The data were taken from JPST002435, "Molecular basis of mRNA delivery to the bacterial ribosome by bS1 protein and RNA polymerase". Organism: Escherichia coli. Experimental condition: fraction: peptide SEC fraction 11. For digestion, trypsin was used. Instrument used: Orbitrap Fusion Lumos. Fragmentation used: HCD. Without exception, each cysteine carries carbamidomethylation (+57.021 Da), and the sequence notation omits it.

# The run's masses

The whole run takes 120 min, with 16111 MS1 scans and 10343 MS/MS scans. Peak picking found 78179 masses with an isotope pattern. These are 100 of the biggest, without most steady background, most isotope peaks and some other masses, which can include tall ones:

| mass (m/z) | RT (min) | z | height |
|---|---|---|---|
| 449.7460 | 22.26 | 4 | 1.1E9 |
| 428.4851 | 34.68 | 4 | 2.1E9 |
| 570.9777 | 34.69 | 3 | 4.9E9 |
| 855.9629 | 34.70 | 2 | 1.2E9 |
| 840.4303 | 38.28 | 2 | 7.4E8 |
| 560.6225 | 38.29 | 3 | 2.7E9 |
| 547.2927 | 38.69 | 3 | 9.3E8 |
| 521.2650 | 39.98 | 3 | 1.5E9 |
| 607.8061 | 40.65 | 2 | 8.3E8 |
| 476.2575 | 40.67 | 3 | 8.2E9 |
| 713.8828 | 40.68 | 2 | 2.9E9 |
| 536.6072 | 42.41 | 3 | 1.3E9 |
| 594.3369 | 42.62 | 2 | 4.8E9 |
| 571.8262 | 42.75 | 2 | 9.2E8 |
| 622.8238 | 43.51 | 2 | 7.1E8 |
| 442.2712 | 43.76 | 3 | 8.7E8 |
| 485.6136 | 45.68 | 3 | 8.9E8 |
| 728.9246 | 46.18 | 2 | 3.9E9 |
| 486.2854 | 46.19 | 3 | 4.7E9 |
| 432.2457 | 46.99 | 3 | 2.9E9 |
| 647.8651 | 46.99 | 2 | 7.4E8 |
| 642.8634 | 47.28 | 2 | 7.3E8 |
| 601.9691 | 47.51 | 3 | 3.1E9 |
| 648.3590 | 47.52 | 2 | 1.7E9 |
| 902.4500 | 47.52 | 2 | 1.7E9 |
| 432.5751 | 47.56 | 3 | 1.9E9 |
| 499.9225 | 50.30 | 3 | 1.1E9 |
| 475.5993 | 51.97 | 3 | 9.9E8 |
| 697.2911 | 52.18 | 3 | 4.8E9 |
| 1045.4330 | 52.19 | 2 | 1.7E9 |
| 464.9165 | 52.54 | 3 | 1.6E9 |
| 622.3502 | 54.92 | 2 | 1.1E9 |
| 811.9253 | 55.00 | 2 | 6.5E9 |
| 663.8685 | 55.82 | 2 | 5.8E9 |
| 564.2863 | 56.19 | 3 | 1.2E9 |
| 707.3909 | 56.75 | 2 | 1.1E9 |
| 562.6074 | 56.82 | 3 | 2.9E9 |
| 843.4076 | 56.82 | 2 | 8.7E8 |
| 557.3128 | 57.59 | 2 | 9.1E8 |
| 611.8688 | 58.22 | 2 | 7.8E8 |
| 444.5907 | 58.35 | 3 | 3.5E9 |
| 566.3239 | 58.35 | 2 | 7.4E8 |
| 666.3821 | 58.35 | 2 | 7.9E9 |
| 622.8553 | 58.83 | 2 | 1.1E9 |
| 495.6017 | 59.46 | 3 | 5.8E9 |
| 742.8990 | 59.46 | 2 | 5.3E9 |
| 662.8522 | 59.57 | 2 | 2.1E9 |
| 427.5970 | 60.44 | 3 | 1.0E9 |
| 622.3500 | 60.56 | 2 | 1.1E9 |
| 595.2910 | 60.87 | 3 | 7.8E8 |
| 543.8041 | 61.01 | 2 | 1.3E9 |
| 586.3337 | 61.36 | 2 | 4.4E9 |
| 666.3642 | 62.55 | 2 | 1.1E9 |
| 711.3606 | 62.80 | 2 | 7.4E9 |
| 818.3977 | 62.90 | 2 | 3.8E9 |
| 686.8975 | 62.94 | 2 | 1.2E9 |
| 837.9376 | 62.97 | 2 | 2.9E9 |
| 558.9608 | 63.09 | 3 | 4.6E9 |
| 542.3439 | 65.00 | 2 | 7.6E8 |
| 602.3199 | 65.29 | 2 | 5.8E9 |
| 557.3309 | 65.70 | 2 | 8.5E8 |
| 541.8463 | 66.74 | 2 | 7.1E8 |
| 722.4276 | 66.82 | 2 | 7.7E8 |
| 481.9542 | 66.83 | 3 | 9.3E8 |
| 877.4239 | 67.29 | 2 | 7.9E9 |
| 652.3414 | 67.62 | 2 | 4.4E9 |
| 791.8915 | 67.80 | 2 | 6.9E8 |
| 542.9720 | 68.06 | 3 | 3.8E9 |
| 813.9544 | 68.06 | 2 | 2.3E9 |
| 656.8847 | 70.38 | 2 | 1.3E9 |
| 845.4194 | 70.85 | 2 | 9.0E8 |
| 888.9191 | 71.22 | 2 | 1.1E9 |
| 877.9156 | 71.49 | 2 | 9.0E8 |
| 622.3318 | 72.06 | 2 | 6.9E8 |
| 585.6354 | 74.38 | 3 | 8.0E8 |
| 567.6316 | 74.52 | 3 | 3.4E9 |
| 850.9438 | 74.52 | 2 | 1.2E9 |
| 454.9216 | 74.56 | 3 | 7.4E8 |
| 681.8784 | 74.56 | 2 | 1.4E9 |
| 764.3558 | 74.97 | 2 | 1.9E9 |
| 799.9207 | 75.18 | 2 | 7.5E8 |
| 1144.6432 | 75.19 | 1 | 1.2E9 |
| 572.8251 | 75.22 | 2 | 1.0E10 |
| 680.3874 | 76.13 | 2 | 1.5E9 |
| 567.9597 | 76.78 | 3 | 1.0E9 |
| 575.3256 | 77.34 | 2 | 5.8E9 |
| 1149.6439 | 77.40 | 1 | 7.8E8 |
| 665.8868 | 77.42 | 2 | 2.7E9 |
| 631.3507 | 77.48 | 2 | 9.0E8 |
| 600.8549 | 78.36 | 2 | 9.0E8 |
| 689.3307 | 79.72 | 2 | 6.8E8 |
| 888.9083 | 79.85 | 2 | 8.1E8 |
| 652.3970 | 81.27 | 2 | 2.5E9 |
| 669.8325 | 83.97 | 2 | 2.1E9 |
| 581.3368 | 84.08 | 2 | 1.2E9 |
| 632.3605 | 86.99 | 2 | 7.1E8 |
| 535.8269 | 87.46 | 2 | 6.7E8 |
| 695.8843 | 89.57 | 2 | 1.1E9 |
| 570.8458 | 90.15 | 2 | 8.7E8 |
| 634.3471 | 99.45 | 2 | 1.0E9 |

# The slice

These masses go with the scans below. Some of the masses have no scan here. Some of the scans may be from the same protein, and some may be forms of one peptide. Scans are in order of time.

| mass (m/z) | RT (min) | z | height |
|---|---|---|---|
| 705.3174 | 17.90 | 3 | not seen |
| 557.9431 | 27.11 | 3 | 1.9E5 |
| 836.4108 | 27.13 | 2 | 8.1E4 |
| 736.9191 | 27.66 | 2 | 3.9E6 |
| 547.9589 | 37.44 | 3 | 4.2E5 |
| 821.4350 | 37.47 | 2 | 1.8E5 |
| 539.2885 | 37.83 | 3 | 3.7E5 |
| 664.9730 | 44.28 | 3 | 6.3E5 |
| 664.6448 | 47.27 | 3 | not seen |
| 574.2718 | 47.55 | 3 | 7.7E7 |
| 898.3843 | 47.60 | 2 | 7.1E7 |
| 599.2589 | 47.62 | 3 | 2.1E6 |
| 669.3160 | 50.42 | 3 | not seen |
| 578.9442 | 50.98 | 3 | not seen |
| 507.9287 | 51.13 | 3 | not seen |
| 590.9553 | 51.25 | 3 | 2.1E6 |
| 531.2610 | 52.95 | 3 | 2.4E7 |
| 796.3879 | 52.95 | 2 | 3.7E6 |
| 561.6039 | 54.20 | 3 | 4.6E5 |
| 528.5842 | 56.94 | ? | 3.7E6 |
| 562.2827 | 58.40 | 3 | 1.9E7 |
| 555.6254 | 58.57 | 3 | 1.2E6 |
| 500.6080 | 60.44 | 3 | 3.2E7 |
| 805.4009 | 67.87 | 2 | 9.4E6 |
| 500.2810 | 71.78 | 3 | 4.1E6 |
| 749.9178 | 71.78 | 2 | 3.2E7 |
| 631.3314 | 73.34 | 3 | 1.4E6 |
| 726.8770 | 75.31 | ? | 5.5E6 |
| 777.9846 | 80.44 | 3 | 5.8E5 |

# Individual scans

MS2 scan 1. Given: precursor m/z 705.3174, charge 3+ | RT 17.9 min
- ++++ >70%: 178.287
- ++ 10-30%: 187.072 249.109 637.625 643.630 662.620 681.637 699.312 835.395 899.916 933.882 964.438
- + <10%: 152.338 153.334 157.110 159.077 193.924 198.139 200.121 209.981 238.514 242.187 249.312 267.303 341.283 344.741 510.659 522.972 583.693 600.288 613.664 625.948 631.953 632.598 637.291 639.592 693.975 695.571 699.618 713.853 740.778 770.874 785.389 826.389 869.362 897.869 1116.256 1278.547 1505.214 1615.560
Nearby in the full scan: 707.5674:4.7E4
Sequence: ADEEENNLHEEKDEERK (confidence 90%)
Peak annotations: 159.08 [a2], 187.07 [b2], 600.29 [y9(2+)], 681.64 [y16(3+)], 699.31 [parent-H2O(3+)], 713.85 [y11(2+)], 770.87 [y12(2+)], 826.39 [y13-H2O(2+)], 835.40 [y13(2+)], 899.92 [y14(2+)], 964.44 [y15(2+)]

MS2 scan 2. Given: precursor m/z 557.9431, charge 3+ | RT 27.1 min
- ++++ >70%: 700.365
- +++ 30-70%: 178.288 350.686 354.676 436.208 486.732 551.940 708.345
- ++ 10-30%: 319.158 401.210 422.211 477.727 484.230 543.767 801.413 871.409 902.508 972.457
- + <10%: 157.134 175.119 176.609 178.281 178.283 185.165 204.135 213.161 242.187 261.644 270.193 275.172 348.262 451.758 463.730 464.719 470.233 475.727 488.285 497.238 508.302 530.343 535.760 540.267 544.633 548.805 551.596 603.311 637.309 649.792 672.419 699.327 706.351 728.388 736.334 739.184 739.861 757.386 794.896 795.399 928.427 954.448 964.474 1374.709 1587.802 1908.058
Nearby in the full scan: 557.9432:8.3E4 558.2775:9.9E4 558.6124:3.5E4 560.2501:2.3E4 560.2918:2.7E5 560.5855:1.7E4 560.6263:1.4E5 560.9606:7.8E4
Sequence: LRHDDAYTPDNVAGK (confidence 99%)
Peak annotations: 204.14 [y2], 261.64 [b4(2+)], 270.19 [b2], 275.17 [y3], 319.16 [b5(2+)], 350.69 [y7(2+)], 354.68 [b6(2+)], 401.21 [y8(2+)], 436.21 [b7(2+)], 477.73 [b8-H2O(2+)], 486.73 [b8(2+)], 488.29 [y5], 497.24 [int(PDNVA)], 551.94 [parent-H2O(3+)], 603.31 [y6], 637.31 [b5], 649.79 [b11(2+)], 699.33 [b12(2+)], 700.37 [y7], 708.35 [b6], 801.41 [y8], 871.41 [b7], 954.45 [b8-H2O], 964.47 [y9], 972.46 [b8]

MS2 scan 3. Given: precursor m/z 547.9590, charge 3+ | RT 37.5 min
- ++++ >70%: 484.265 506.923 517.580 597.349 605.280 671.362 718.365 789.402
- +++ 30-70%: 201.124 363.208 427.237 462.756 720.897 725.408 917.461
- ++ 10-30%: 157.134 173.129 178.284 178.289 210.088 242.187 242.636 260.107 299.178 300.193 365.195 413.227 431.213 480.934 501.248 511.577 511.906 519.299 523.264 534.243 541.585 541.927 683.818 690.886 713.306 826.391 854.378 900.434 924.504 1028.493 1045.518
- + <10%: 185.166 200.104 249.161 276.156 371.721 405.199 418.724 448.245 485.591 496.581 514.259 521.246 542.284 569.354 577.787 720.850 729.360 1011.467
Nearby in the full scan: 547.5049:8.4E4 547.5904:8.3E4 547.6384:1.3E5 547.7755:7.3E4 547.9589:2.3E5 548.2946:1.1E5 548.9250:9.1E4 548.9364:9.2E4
Sequence: RQQALQQALAEEEK (confidence 99%)
Peak annotations: 200.10 [int(QA)], 242.64 [b4(2+)], 276.16 [y2], 299.18 [b5(2+)], 363.21 [b6(2+)], 405.20 [y3], 413.23 [b3], 418.72 [b7-NH3(2+)], 427.24 [b7(2+)], 462.76 [b8(2+)], 484.27 [b4], 514.26 [y9-H2O(2+)], 519.30 [b9(2+)], 523.26 [y9(2+)], 534.24 [y4], 542.28 [parent-NH3(3+)], 569.35 [a5], 597.35 [b5], 605.28 [y5], 718.37 [y6], 725.41 [b6], 789.40 [y7], 900.43 [y8-NH3], 917.46 [y8], 924.50 [b8], 1028.49 [y9-NH3], 1045.52 [y9]

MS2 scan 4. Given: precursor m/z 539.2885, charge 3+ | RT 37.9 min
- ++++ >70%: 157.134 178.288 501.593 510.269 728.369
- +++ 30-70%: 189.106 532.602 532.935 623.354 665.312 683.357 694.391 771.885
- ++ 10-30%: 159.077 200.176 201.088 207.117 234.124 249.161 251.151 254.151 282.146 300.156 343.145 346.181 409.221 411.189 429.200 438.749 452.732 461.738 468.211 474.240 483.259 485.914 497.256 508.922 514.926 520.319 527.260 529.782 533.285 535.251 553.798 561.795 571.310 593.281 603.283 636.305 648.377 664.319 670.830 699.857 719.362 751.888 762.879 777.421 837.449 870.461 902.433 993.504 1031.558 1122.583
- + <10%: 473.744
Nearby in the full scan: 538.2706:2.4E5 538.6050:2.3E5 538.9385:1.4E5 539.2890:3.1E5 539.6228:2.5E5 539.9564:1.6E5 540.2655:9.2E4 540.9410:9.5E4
Sequence: IHDKPSTE[Methyl]AITSFR (confidence 90%)
Peak annotations: 251.15 [b2], 409.22 [y3], 429.20 [int(PSTE[Methyl])], 452.73 [b8-H2O(2+)], 461.74 [b8(2+)], 497.26 [b9(2+)], 501.59 [y13(3+)], 510.27 [y4], 533.29 [parent-H2O(3+)], 553.80 [b10(2+)], 561.80 [y10(2+)], 623.35 [y5], 683.36 [y12(2+)], 694.39 [y6], 751.89 [y13(2+)], 837.45 [y7], 993.50 [b9], 1122.58 [y10]

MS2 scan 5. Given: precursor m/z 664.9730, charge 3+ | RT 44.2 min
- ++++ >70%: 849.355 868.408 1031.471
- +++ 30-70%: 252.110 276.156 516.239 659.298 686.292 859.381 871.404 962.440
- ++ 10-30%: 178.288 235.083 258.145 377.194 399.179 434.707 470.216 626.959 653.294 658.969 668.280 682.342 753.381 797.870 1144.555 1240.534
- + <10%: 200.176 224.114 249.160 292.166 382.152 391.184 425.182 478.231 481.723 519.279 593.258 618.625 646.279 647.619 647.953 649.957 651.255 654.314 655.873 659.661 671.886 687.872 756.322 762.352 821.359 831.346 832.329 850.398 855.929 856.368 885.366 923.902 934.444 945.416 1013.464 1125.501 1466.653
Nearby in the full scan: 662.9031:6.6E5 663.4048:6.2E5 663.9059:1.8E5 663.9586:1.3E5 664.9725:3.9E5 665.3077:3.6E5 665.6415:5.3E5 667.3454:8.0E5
Sequence: NHFASEYIYN[Deamidated]AYKDEK (confidence 99%)
Peak annotations: 224.11 [a2], 235.08 [b2-NH3], 252.11 [b2], 258.15 [y2-H2O], 276.16 [y2], 292.17 [int(YK)], 377.19 [y6(2+)], 382.15 [b3-NH3], 391.18 [y3], 399.18 [b3], 425.18 [b7(2+)], 434.71 [y7(2+)], 470.22 [b4], 478.23 [int(N[Deamidated]AYK)], 481.72 [b8(2+)], 516.24 [y8(2+)], 519.28 [y4], 626.96 [y15(3+)], 654.31 [y10(2+)], 658.97 [parent-H2O(3+)], 659.30 [parent-NH3(3+)], 668.28 [b6-H2O], 682.34 [y5], 686.29 [b6], 753.38 [y6], 762.35 [y12(2+)], 797.87 [y13(2+)], 821.36 [a7], 831.35 [b7-H2O], 832.33 [b7-NH3], 849.36 [b7], 850.40 [y7-H2O], 859.38 [b14(2+)], 868.41 [y7], 871.40 [y14(2+)], 923.90 [b15(2+)], 934.44 [a8], 945.42 [b8-NH3], 962.44 [b8], 1013.46 [y8-H2O], 1031.47 [y8], 1125.50 [b9], 1144.56 [y9], 1240.53 [b10]

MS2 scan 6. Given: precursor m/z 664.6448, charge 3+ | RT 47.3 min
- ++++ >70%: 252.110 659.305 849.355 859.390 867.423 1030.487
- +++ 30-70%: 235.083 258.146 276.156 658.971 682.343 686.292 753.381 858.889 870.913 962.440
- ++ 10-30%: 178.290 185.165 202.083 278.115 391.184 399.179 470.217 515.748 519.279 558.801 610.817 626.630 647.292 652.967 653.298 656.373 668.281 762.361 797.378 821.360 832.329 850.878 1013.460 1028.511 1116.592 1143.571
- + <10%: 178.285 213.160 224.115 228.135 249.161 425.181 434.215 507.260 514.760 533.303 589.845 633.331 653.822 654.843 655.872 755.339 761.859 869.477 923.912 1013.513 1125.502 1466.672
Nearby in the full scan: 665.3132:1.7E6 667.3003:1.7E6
Against scan 5, this peptide measures about 0.98 Da lighter. Recurring here: scan 5's b7(2+), b8, b9, y2, y3, y4, y5 and y6. Moved by the same mass, divided by the ion's charge: that scan's b14(2+) to 858.89, y7 to 867.42, y7(2+) to 434.22, y8 to 1030.49, y8(2+) to 515.75.
Sequence: NHFASEYIYNAYKDEK (confidence 99%)
Peak annotations: 224.12 [a2], 235.08 [b2-NH3], 252.11 [b2], 258.15 [y2-H2O], 276.16 [y2], 278.12 [int(YN)], 391.18 [y3], 399.18 [b3], 425.18 [b7(2+)], 434.22 [y7(2+)], 470.22 [b4], 515.75 [y8(2+)], 519.28 [y4], 626.63 [y15(3+)], 653.82 [y10(2+)], 658.97 [parent-NH3(3+)], 659.31 [parent-NH3(3+) isotope], 668.28 [b6-H2O], 682.34 [y5], 686.29 [b6], 753.38 [y6], 761.86 [y12(2+)], 762.36 [y12(2+) isotope], 797.38 [y13(2+)], 821.36 [a7], 832.33 [b7-NH3], 849.36 [b7], 858.89 [b14(2+)], 859.39 [b14(2+) isotope], 867.42 [y7], 870.91 [y14(2+)], 962.44 [b8], 1013.46 [y8-NH3], 1030.49 [y8], 1125.50 [b9], 1143.57 [y9]

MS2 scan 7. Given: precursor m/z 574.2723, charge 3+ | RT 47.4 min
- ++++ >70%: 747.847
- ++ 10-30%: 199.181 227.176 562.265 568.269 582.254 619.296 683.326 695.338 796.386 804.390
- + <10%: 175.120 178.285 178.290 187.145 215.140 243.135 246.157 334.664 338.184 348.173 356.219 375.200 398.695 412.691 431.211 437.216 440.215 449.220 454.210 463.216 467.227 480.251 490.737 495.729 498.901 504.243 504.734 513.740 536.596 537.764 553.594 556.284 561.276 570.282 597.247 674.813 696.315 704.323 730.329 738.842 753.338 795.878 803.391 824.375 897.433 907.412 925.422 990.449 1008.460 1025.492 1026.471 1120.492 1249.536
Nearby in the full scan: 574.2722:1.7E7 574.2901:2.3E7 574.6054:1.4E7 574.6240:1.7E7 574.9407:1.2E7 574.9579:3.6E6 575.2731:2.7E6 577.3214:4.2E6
Sequence: GELHCVGATTLDEYR (confidence 99%)
Peak annotations: 175.12 [y1], 338.18 [y2], 348.17 [y5(2+)], 398.70 [y6(2+)], 412.69 [b8(2+)], 437.22 [b4], 440.22 [y7-H2O(2+)], 449.22 [y7(2+)], 454.21 [b9-H2O(2+)], 463.22 [b9(2+)], 467.23 [y3], 504.24 [y9-H2O(2+)], 504.73 [b10-H2O(2+)], 513.74 [b10(2+)], 561.28 [b11-H2O(2+)], 568.27 [parent-H2O(3+)], 570.28 [b11(2+)], 582.25 [y4], 597.25 [b5], 695.34 [y5], 696.32 [b6], 753.34 [b7], 796.39 [y6], 824.38 [b8], 897.43 [y7], 907.41 [b9-H2O], 925.42 [b9], 1008.46 [b10-H2O], 1025.49 [y9], 1026.47 [b10]

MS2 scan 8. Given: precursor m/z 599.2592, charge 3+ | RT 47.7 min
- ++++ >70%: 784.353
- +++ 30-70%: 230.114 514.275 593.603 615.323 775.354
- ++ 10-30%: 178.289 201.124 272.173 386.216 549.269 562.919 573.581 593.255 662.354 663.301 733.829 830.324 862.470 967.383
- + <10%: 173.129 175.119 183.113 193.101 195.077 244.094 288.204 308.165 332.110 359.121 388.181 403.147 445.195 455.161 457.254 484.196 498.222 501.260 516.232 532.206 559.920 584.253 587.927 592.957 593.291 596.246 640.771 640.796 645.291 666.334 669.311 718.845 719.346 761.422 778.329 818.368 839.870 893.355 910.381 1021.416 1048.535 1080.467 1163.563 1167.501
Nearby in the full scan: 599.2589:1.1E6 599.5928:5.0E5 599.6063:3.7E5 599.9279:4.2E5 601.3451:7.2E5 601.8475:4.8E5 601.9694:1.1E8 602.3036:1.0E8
Sequence: LSEDAFDDQCTGANPR (confidence 99%)
Peak annotations: 173.13 [a2], 175.12 [y1], 183.11 [b2-H2O], 201.12 [b2], 230.11 [int(TGA)], 272.17 [y2], 308.17 [y6(2+)], 332.11 [int(SED)], 359.12 [int(DDQ)], 386.22 [y3], 388.18 [y7(2+)], 403.15 [int(SEDA)], 445.20 [b4], 457.25 [y4], 498.22 [b5-H2O], 514.28 [y5], 516.23 [b5], 593.26 [parent-H2O(3+)], 615.32 [y6], 640.77 [y11(2+)], 645.29 [b6-H2O], 663.30 [b6], 775.35 [y7], 778.33 [b7], 893.36 [b8], 1021.42 [b9]

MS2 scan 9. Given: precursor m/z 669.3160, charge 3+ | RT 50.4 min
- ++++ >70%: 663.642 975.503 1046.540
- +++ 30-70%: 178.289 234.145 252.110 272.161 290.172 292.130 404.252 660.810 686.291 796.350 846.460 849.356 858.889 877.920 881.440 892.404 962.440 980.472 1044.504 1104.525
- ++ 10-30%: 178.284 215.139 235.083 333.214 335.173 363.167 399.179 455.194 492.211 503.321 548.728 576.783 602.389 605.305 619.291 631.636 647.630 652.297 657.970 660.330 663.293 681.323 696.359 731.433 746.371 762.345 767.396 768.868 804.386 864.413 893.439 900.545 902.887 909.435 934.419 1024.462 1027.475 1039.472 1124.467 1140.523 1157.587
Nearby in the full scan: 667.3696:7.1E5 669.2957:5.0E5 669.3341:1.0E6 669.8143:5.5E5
Relative to scan 6, the neutral mass is about 14.01 Da heavier. The peaks in common include scan 6's b2, b3, b6, b7, b8 and b14(2+). Moved by the same mass: that scan's y2 to 290.17, y5 to 696.36, y6 to 767.40, y7 to 881.44, y8 to 1044.50.
Sequence: NHFASEYIYNAYKDE[Methyl]K (confidence 85%); alternatively anything else (confidence 15%)
Peak annotations: 235.08 [b2-NH3], 252.11 [b2], 272.16 [y2-H2O], 290.17 [y2], 399.18 [b3], 663.64 [parent-NH3(3+)], 686.29 [b6], 696.36 [y5], 767.40 [y6], 768.87 [y12(2+)], 804.39 [y13(2+)], 849.36 [b7], 858.89 [b14(2+)], 864.41 [y7-NH3], 877.92 [y14(2+)], 881.44 [y7], 962.44 [b8], 1027.48 [y8-NH3], 1044.50 [y8], 1157.59 [y9]

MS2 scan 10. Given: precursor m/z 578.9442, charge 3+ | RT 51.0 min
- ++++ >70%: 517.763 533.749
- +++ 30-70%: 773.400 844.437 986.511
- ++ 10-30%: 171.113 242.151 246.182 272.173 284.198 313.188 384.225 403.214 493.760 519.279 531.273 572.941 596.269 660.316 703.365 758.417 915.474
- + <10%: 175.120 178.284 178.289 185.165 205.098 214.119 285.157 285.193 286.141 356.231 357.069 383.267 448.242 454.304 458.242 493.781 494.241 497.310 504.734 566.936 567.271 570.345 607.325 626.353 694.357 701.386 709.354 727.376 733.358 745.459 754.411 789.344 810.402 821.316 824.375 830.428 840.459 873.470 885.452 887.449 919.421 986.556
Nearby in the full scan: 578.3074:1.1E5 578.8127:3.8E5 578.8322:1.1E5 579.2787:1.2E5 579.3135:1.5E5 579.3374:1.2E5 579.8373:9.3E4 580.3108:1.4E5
Sequence: GELHCVGATTLDE[Methyl]YR (confidence 25%); alternatively GELHCVGATTLD[Methyl]EYR (confidence 10%); alternatively anything else (confidence 65%)
The site of the modification is ambiguous.
Peak annotations, taking the likeliest candidate: 175.12 [y1], 504.73 [b10-H2O(2+)], 572.94 [parent-H2O(3+)], 596.27 [y4], 709.35 [y5], 810.40 [y6], 824.38 [b8]

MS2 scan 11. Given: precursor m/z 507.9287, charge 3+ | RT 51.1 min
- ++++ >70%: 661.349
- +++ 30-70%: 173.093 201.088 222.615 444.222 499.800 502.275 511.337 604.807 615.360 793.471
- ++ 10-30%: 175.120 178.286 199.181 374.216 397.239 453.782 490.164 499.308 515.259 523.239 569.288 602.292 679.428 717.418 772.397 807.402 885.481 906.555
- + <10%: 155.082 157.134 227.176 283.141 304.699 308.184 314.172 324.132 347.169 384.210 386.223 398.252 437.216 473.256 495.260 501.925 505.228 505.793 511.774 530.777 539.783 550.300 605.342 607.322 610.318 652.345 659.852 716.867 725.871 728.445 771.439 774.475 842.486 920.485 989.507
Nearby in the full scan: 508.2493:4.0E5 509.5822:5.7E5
Sequence: AEIADHLGLSAPGDR (confidence 99%)
Peak annotations: 155.08 [int(PG)], 173.09 [a2], 175.12 [y1], 201.09 [b2], 222.62 [y4(2+)], 314.17 [b3], 324.13 [int(ADH)], 347.17 [y3], 437.22 [int(IADH)], 444.22 [y4], 495.26 [b10-H2O(2+)], 501.93 [parent-H2O(3+)], 511.77 [y10(2+)], 515.26 [y5], 530.78 [b11-H2O(2+)], 539.78 [b11(2+)], 569.29 [y11(2+)], 602.29 [y6], 604.81 [y12(2+)], 652.35 [y13-H2O(2+)], 661.35 [y13(2+)], 716.87 [y14-H2O(2+)], 725.87 [y14(2+)], 772.40 [y8], 807.40 [b8], 885.48 [y9], 920.49 [b9], 989.51 [b10-H2O]

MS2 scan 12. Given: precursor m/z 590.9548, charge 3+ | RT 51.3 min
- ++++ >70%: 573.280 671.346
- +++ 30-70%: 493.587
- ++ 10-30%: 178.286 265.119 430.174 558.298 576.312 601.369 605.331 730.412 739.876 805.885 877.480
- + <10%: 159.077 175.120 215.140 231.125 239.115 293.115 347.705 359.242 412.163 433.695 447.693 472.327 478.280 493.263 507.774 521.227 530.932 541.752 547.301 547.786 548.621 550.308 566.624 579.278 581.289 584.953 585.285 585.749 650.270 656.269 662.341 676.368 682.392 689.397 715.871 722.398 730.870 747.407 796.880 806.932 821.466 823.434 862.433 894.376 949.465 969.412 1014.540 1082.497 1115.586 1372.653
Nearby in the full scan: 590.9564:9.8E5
Sequence: YEHPETHFEELALR (confidence 99%)
Peak annotations: 175.12 [y1], 239.12 [int(TH)], 265.12 [a2], 293.12 [b2], 359.24 [y3], 412.16 [b3-H2O], 430.17 [b3], 447.69 [b7(2+)], 472.33 [y4], 493.59 [y12(3+)], 507.77 [y8(2+)], 521.23 [b8(2+)], 558.30 [y9(2+)], 584.95 [parent-H2O(3+)], 585.29 [parent-NH3(3+)], 585.75 [b9(2+)], 601.37 [y5], 650.27 [b10(2+)], 656.27 [b5], 662.34 [y11-H2O(2+)], 671.35 [y11(2+)], 730.41 [y6], 730.87 [y12-H2O(2+)], 739.88 [y12(2+)], 877.48 [y7], 894.38 [b7], 1014.54 [y8], 1115.59 [y9]

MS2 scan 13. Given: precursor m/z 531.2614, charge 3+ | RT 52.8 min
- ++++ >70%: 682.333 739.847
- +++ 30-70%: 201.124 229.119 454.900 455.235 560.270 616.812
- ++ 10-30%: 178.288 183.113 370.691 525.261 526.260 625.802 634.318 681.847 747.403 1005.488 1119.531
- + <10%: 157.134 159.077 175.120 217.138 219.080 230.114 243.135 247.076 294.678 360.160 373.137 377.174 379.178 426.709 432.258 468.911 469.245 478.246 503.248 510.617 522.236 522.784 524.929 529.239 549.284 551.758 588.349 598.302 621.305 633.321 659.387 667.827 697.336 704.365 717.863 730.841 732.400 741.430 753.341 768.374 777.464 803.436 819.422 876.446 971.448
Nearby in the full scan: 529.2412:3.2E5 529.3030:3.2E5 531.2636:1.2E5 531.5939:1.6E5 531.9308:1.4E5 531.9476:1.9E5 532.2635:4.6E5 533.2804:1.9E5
Sequence: LDMLNEELSDKER (confidence 99%)
Peak annotations: 175.12 [y1], 201.12 [a2], 219.08 [int(DM-CO)], 229.12 [b2], 243.14 [int(EL)], 247.08 [int(DM)], 360.16 [b3], 373.14 [int(NEE)], 432.26 [y3], 455.24 [b4-H2O], 503.25 [y8(2+)], 525.26 [parent-H2O(3+)], 551.76 [y9-NH3(2+)], 560.27 [y9(2+)], 616.81 [y10(2+)], 634.32 [y5], 682.33 [y11(2+)], 730.84 [y12-H2O(2+)], 739.85 [y12(2+)], 747.40 [y6], 876.45 [y7], 1005.49 [y8], 1119.53 [y9]

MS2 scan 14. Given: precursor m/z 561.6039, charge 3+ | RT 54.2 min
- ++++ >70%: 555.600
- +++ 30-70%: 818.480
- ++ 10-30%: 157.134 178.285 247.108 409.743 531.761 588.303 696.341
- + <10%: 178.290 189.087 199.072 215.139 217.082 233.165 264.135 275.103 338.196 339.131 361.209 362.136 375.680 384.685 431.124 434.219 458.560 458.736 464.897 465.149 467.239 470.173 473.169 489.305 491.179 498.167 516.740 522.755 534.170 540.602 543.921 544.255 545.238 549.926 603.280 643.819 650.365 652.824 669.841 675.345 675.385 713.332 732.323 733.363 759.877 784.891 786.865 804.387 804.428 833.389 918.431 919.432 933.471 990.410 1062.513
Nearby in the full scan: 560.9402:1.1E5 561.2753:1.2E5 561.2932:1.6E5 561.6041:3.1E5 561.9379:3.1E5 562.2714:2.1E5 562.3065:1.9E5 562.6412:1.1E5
Sequence: QYSELEEEWKAE[Methyl]K (confidence 85%); alternatively anything else (confidence 15%)
Peak annotations: 189.09 [int(SE-CO)], 199.07 [int(SE-H2O)], 217.08 [int(SE)], 264.14 [a2], 275.10 [b2-NH3], 338.20 [y5(2+)], 361.21 [y3], 362.14 [b3-NH3], 467.24 [y7(2+)], 489.31 [y4], 491.18 [b4-NH3], 522.76 [y8-H2O(2+)], 531.76 [y8(2+)], 555.60 [parent-H2O(3+)], 588.30 [y9(2+)], 603.28 [b5-H2O], 643.82 [y10-H2O(2+)], 652.82 [y10(2+)], 675.39 [y5], 696.34 [y11(2+)], 732.32 [b6-H2O], 804.43 [y6], 933.47 [y7], 990.41 [b8-H2O], 1062.51 [y8]

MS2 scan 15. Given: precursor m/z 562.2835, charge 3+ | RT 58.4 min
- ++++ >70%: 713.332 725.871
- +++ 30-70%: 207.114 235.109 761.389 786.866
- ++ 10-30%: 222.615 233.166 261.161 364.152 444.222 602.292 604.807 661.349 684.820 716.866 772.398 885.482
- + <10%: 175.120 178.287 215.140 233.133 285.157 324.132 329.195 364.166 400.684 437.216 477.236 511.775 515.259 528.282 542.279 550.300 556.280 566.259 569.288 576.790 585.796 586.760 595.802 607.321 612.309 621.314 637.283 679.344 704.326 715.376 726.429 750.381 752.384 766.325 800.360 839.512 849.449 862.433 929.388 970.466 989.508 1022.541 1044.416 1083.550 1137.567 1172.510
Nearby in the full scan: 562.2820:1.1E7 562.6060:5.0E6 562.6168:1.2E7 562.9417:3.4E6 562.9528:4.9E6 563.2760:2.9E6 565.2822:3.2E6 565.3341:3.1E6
Relative to scan 11, the neutral mass is about 163.06 Da heavier. Shared peaks include that scan's y6, y8, y9, y10(2+), y11(2+), y12(2+), y13(2+) and y14(2+). Moved by the same mass, divided by the ion's charge: scan 11's b2 to 364.15 (b3 here), b3 to 477.24 (b4 here), b8 to 970.47 (b9 here), b9 to 1083.55 (b10 here), b11(2+) to 621.31 (b12(2+) here).
Sequence: YAEIADHLGLSAPGDR (confidence 99%)
Peak annotations: 175.12 [y1], 207.11 [a2], 222.62 [y4(2+)], 235.11 [b2], 324.13 [int(ADH)], 364.15 [b3], 400.68 [b7(2+)], 437.22 [int(IADH)], 444.22 [y4], 477.24 [b4], 511.78 [y10(2+)], 515.26 [y5], 542.28 [b10(2+)], 556.28 [parent-H2O(3+)], 569.29 [y11(2+)], 576.79 [b11-H2O(2+)], 585.80 [b11(2+)], 595.80 [y12-H2O(2+)], 602.29 [y6], 604.81 [y12(2+)], 612.31 [b12-H2O(2+)], 621.31 [b12(2+)], 661.35 [y13(2+)], 715.38 [y7], 716.87 [y14-H2O(2+)], 725.87 [y14(2+)], 752.38 [y15-H2O(2+)], 761.39 [y15(2+)], 772.40 [y8], 800.36 [b7], 885.48 [y9], 970.47 [b9], 1022.54 [y10], 1083.55 [b10], 1137.57 [y11]

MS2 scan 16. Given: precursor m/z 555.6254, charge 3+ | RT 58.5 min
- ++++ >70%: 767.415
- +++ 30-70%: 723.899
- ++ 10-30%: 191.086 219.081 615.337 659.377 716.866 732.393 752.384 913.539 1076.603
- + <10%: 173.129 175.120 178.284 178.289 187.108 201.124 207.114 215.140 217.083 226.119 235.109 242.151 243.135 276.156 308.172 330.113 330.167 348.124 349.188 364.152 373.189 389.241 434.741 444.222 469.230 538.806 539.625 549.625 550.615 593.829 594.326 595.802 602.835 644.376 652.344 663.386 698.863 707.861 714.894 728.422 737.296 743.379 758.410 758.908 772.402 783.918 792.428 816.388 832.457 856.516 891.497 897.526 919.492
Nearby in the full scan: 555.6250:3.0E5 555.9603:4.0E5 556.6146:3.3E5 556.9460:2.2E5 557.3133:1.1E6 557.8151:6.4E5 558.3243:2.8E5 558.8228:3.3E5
Sequence: MSELQYGKIPELEK (confidence 99%)
Peak annotations: 191.09 [a2], 215.14 [int(EL-CO)], 217.08 [int(SE)], 219.08 [b2], 242.15 [int(LQ)], 243.14 [int(EL)], 276.16 [y2], 308.17 [y5(2+)], 330.11 [b3-H2O], 330.17 [int(SEL)], 348.12 [b3], 349.19 [int(YGK)], 389.24 [y3], 469.23 [b8(2+)], 538.81 [y9(2+)], 549.63 [parent-H2O(3+)], 593.83 [y10-H2O(2+)], 594.33 [y10-NH3(2+)], 602.84 [y10(2+)], 615.34 [y5], 659.38 [y11(2+)], 714.89 [y12-H2O(2+)], 723.90 [y12(2+)], 728.42 [y6], 758.41 [y13-H2O(2+)], 758.91 [y13-NH3(2+)], 767.42 [y13(2+)], 856.52 [y7], 913.54 [y8], 1076.60 [y9]

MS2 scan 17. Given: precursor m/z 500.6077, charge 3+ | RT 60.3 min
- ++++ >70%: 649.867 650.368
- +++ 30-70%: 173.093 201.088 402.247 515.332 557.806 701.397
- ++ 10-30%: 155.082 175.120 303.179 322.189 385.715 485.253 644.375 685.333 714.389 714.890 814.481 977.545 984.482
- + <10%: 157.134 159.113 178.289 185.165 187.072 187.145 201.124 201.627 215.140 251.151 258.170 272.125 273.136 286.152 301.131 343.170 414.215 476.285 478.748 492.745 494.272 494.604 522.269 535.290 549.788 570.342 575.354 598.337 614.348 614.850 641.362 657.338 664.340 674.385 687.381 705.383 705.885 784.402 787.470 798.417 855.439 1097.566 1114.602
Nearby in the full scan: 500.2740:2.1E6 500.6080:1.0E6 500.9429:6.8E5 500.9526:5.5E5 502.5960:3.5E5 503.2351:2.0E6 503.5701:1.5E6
Sequence: AVTN[Deamidated]VAELNALVER (confidence 45%); alternatively EQRERVLASQQR (confidence 10%); alternatively anything else (confidence 45%)
The evidence is split between these peptides.
Peak annotations, taking the likeliest candidate: 175.12 [y1], 286.15 [y2-H2O], 494.60 [parent-H2O(3+)], 701.40 [y6], 705.89 [y13-H2O(2+)], 714.89 [y13(2+)], 814.48 [y7]

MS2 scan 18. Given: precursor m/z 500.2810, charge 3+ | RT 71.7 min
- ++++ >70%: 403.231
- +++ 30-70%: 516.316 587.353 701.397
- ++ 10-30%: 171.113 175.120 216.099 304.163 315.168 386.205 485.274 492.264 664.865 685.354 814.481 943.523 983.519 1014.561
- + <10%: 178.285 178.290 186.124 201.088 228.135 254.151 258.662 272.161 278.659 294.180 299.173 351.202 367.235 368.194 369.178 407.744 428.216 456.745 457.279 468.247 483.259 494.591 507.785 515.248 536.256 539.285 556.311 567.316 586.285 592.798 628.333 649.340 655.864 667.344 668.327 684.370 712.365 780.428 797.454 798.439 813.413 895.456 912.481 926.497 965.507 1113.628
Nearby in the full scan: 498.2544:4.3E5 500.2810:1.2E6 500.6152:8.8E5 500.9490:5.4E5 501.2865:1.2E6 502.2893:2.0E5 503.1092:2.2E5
Sequence: AVTNVAELNALVER (confidence 99%)
Peak annotations: 171.11 [b2], 175.12 [y1], 201.09 [int(AE)], 216.10 [int(TN)], 228.14 [int(LN)], 254.15 [b3-H2O], 258.66 [y4(2+)], 272.16 [b3], 294.18 [y5(2+)], 299.17 [int(LNA)], 304.16 [y2], 315.17 [int(VTN)], 351.20 [y6(2+)], 368.19 [b4-H2O], 369.18 [b4-NH3], 386.21 [b4], 403.23 [y3], 407.74 [y7(2+)], 428.22 [int(AELN)], 457.28 [a5], 468.25 [b5-NH3], 485.27 [b5], 507.79 [y9(2+)], 516.32 [y4], 539.29 [b6-NH3], 556.31 [b6], 587.35 [y5], 655.86 [y12-H2O(2+)], 664.87 [y12(2+)], 667.34 [b7-H2O], 668.33 [b7-NH3], 684.37 [y6-NH3], 685.35 [b7], 701.40 [y6], 780.43 [b8-H2O], 797.45 [y7-NH3], 798.44 [b8], 814.48 [y7], 895.46 [b9-NH3], 912.48 [b9], 926.50 [y8-NH3], 943.52 [y8], 965.51 [b10-H2O], 983.52 [b10], 1014.56 [y9], 1113.63 [y10]

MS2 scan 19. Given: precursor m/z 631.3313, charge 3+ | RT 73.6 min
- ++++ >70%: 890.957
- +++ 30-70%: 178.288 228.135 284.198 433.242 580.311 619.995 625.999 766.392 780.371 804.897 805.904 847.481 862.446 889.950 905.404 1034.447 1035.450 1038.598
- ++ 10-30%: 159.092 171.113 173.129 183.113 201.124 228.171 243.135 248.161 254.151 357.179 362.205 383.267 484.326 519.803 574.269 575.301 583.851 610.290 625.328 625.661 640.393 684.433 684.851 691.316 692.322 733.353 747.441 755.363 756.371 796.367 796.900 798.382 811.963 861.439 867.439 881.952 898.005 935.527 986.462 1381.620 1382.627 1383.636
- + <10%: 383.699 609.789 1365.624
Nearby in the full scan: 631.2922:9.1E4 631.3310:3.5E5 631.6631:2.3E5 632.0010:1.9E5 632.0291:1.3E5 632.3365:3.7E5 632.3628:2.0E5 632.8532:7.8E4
Sequence: unidentified

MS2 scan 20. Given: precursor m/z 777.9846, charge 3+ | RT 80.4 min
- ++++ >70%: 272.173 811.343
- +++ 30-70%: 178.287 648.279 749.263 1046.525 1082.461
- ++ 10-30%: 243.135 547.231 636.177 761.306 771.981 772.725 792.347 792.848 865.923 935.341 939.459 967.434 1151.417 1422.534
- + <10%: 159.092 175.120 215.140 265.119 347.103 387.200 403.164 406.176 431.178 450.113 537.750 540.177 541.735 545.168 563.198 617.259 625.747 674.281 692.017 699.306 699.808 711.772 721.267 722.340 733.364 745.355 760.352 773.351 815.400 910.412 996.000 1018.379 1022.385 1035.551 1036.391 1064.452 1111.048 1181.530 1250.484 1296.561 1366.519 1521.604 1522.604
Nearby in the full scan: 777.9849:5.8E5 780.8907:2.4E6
Sequence: ADCCEIWTDVDGVYTCDPR (confidence 99%)
Peak annotations: 159.09 [imm W], 175.12 [y1], 215.14 [int(EI-CO)], 243.14 [int(EI)], 265.12 [int(YT)], 272.17 [y2], 347.10 [b3], 387.20 [y3], 403.16 [int(CEI)], 406.18 [y6(2+)], 431.18 [int(TDVD)], 450.11 [int(CCE)], 540.18 [int(YTCD)], 541.74 [y9(2+)], 547.23 [y4], 563.20 [int(CCEI)], 636.18 [b5], 648.28 [y5], 699.31 [y12(2+)], 699.81 [y12(2+) isotope], 721.27 [a6], 749.26 [b6], 771.98 [parent-H2O(3+)], 792.35 [y13(2+)], 792.85 [y13(2+) isotope], 811.34 [y6], 910.41 [y7], 935.34 [b7], 967.43 [y8], 1018.38 [b8-H2O], 1036.39 [b8], 1064.45 [y9-H2O], 1082.46 [y9], 1151.42 [b9], 1181.53 [y10], 1250.48 [b10], 1296.56 [y11], 1422.53 [b12], 1521.60 [b13], 1522.60 [b13 isotope]

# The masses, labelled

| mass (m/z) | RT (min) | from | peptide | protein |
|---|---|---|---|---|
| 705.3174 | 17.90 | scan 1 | ADEEENNLHEEKDEERK | fdoH |
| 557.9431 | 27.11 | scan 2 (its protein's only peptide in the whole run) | LRHDDAYTPDNVAGK | ygiQ (rests on one peptide) |
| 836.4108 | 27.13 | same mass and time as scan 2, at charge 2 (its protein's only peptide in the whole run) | LRHDDAYTPDNVAGK | ygiQ (rests on one peptide) |
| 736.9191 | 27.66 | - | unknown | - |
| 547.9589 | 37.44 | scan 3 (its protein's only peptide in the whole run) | RQQALQQALAEEEK | sbcC (rests on one peptide) |
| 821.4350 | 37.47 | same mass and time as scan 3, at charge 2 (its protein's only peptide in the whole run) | RQQALQQALAEEEK | sbcC (rests on one peptide) |
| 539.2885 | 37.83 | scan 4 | IHDKPSTE[Methyl]AITSFR | rnr |
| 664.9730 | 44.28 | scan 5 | NHFASEYIYN[Deamidated]AYKDEK | adhE |
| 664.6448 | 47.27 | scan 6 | NHFASEYIYNAYKDEK | adhE |
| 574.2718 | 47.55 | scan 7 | GELHCVGATTLDEYR | clpB |
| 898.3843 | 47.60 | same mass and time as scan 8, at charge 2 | LSEDAFDDQCTGANPR | adhE |
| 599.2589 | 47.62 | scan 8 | LSEDAFDDQCTGANPR | adhE |
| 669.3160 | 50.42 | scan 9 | NHFASEYIYNAYKDE[Methyl]K | adhE |
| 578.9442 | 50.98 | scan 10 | GELHCVGATTLDE[Methyl]YR (only a guess) | clpB, if the peptide is right |
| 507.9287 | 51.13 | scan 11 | AEIADHLGLSAPGDR | adhE |
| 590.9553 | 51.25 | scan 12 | YEHPETHFEELALR | adhE |
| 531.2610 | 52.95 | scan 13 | LDMLNEELSDKER | clpB |
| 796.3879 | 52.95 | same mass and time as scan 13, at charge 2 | LDMLNEELSDKER | clpB |
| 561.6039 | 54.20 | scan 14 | QYSELEEEWKAE[Methyl]K | clpB |
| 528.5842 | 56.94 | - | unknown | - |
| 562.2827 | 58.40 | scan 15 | YAEIADHLGLSAPGDR | adhE |
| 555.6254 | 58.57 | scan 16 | MSELQYGKIPELEK | clpB |
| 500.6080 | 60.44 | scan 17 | AVTN[Deamidated]VAELNALVER (only a guess) | adhE, if the peptide is right |
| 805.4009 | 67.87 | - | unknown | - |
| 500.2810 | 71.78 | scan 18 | AVTNVAELNALVER | adhE |
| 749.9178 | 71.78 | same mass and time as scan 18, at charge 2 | AVTNVAELNALVER | adhE |
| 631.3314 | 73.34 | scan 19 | unknown | - |
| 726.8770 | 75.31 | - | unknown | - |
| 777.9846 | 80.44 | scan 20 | ADCCEIWTDVDGVYTCDPR | thrA |

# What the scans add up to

- Scans 5, 6, 8, 9, 11, 12, 15 and 18: 6 peptides of Bifunctional aldehyde-alcohol dehydrogenase AdhE (adhE, P0A9Q8). These scans cover residues 2-15, 69-84, 559-572, 775-790 and 832-847 of its 891 residues. Scan 17 may belong here too.
- Scans 7, 13, 14 and 16: 4 peptides of Chaperone protein ClpB (clpB, P63285). These scans cover residues 306-320, 441-466 and 498-511 of its 857 residues. Scan 10 may belong here too.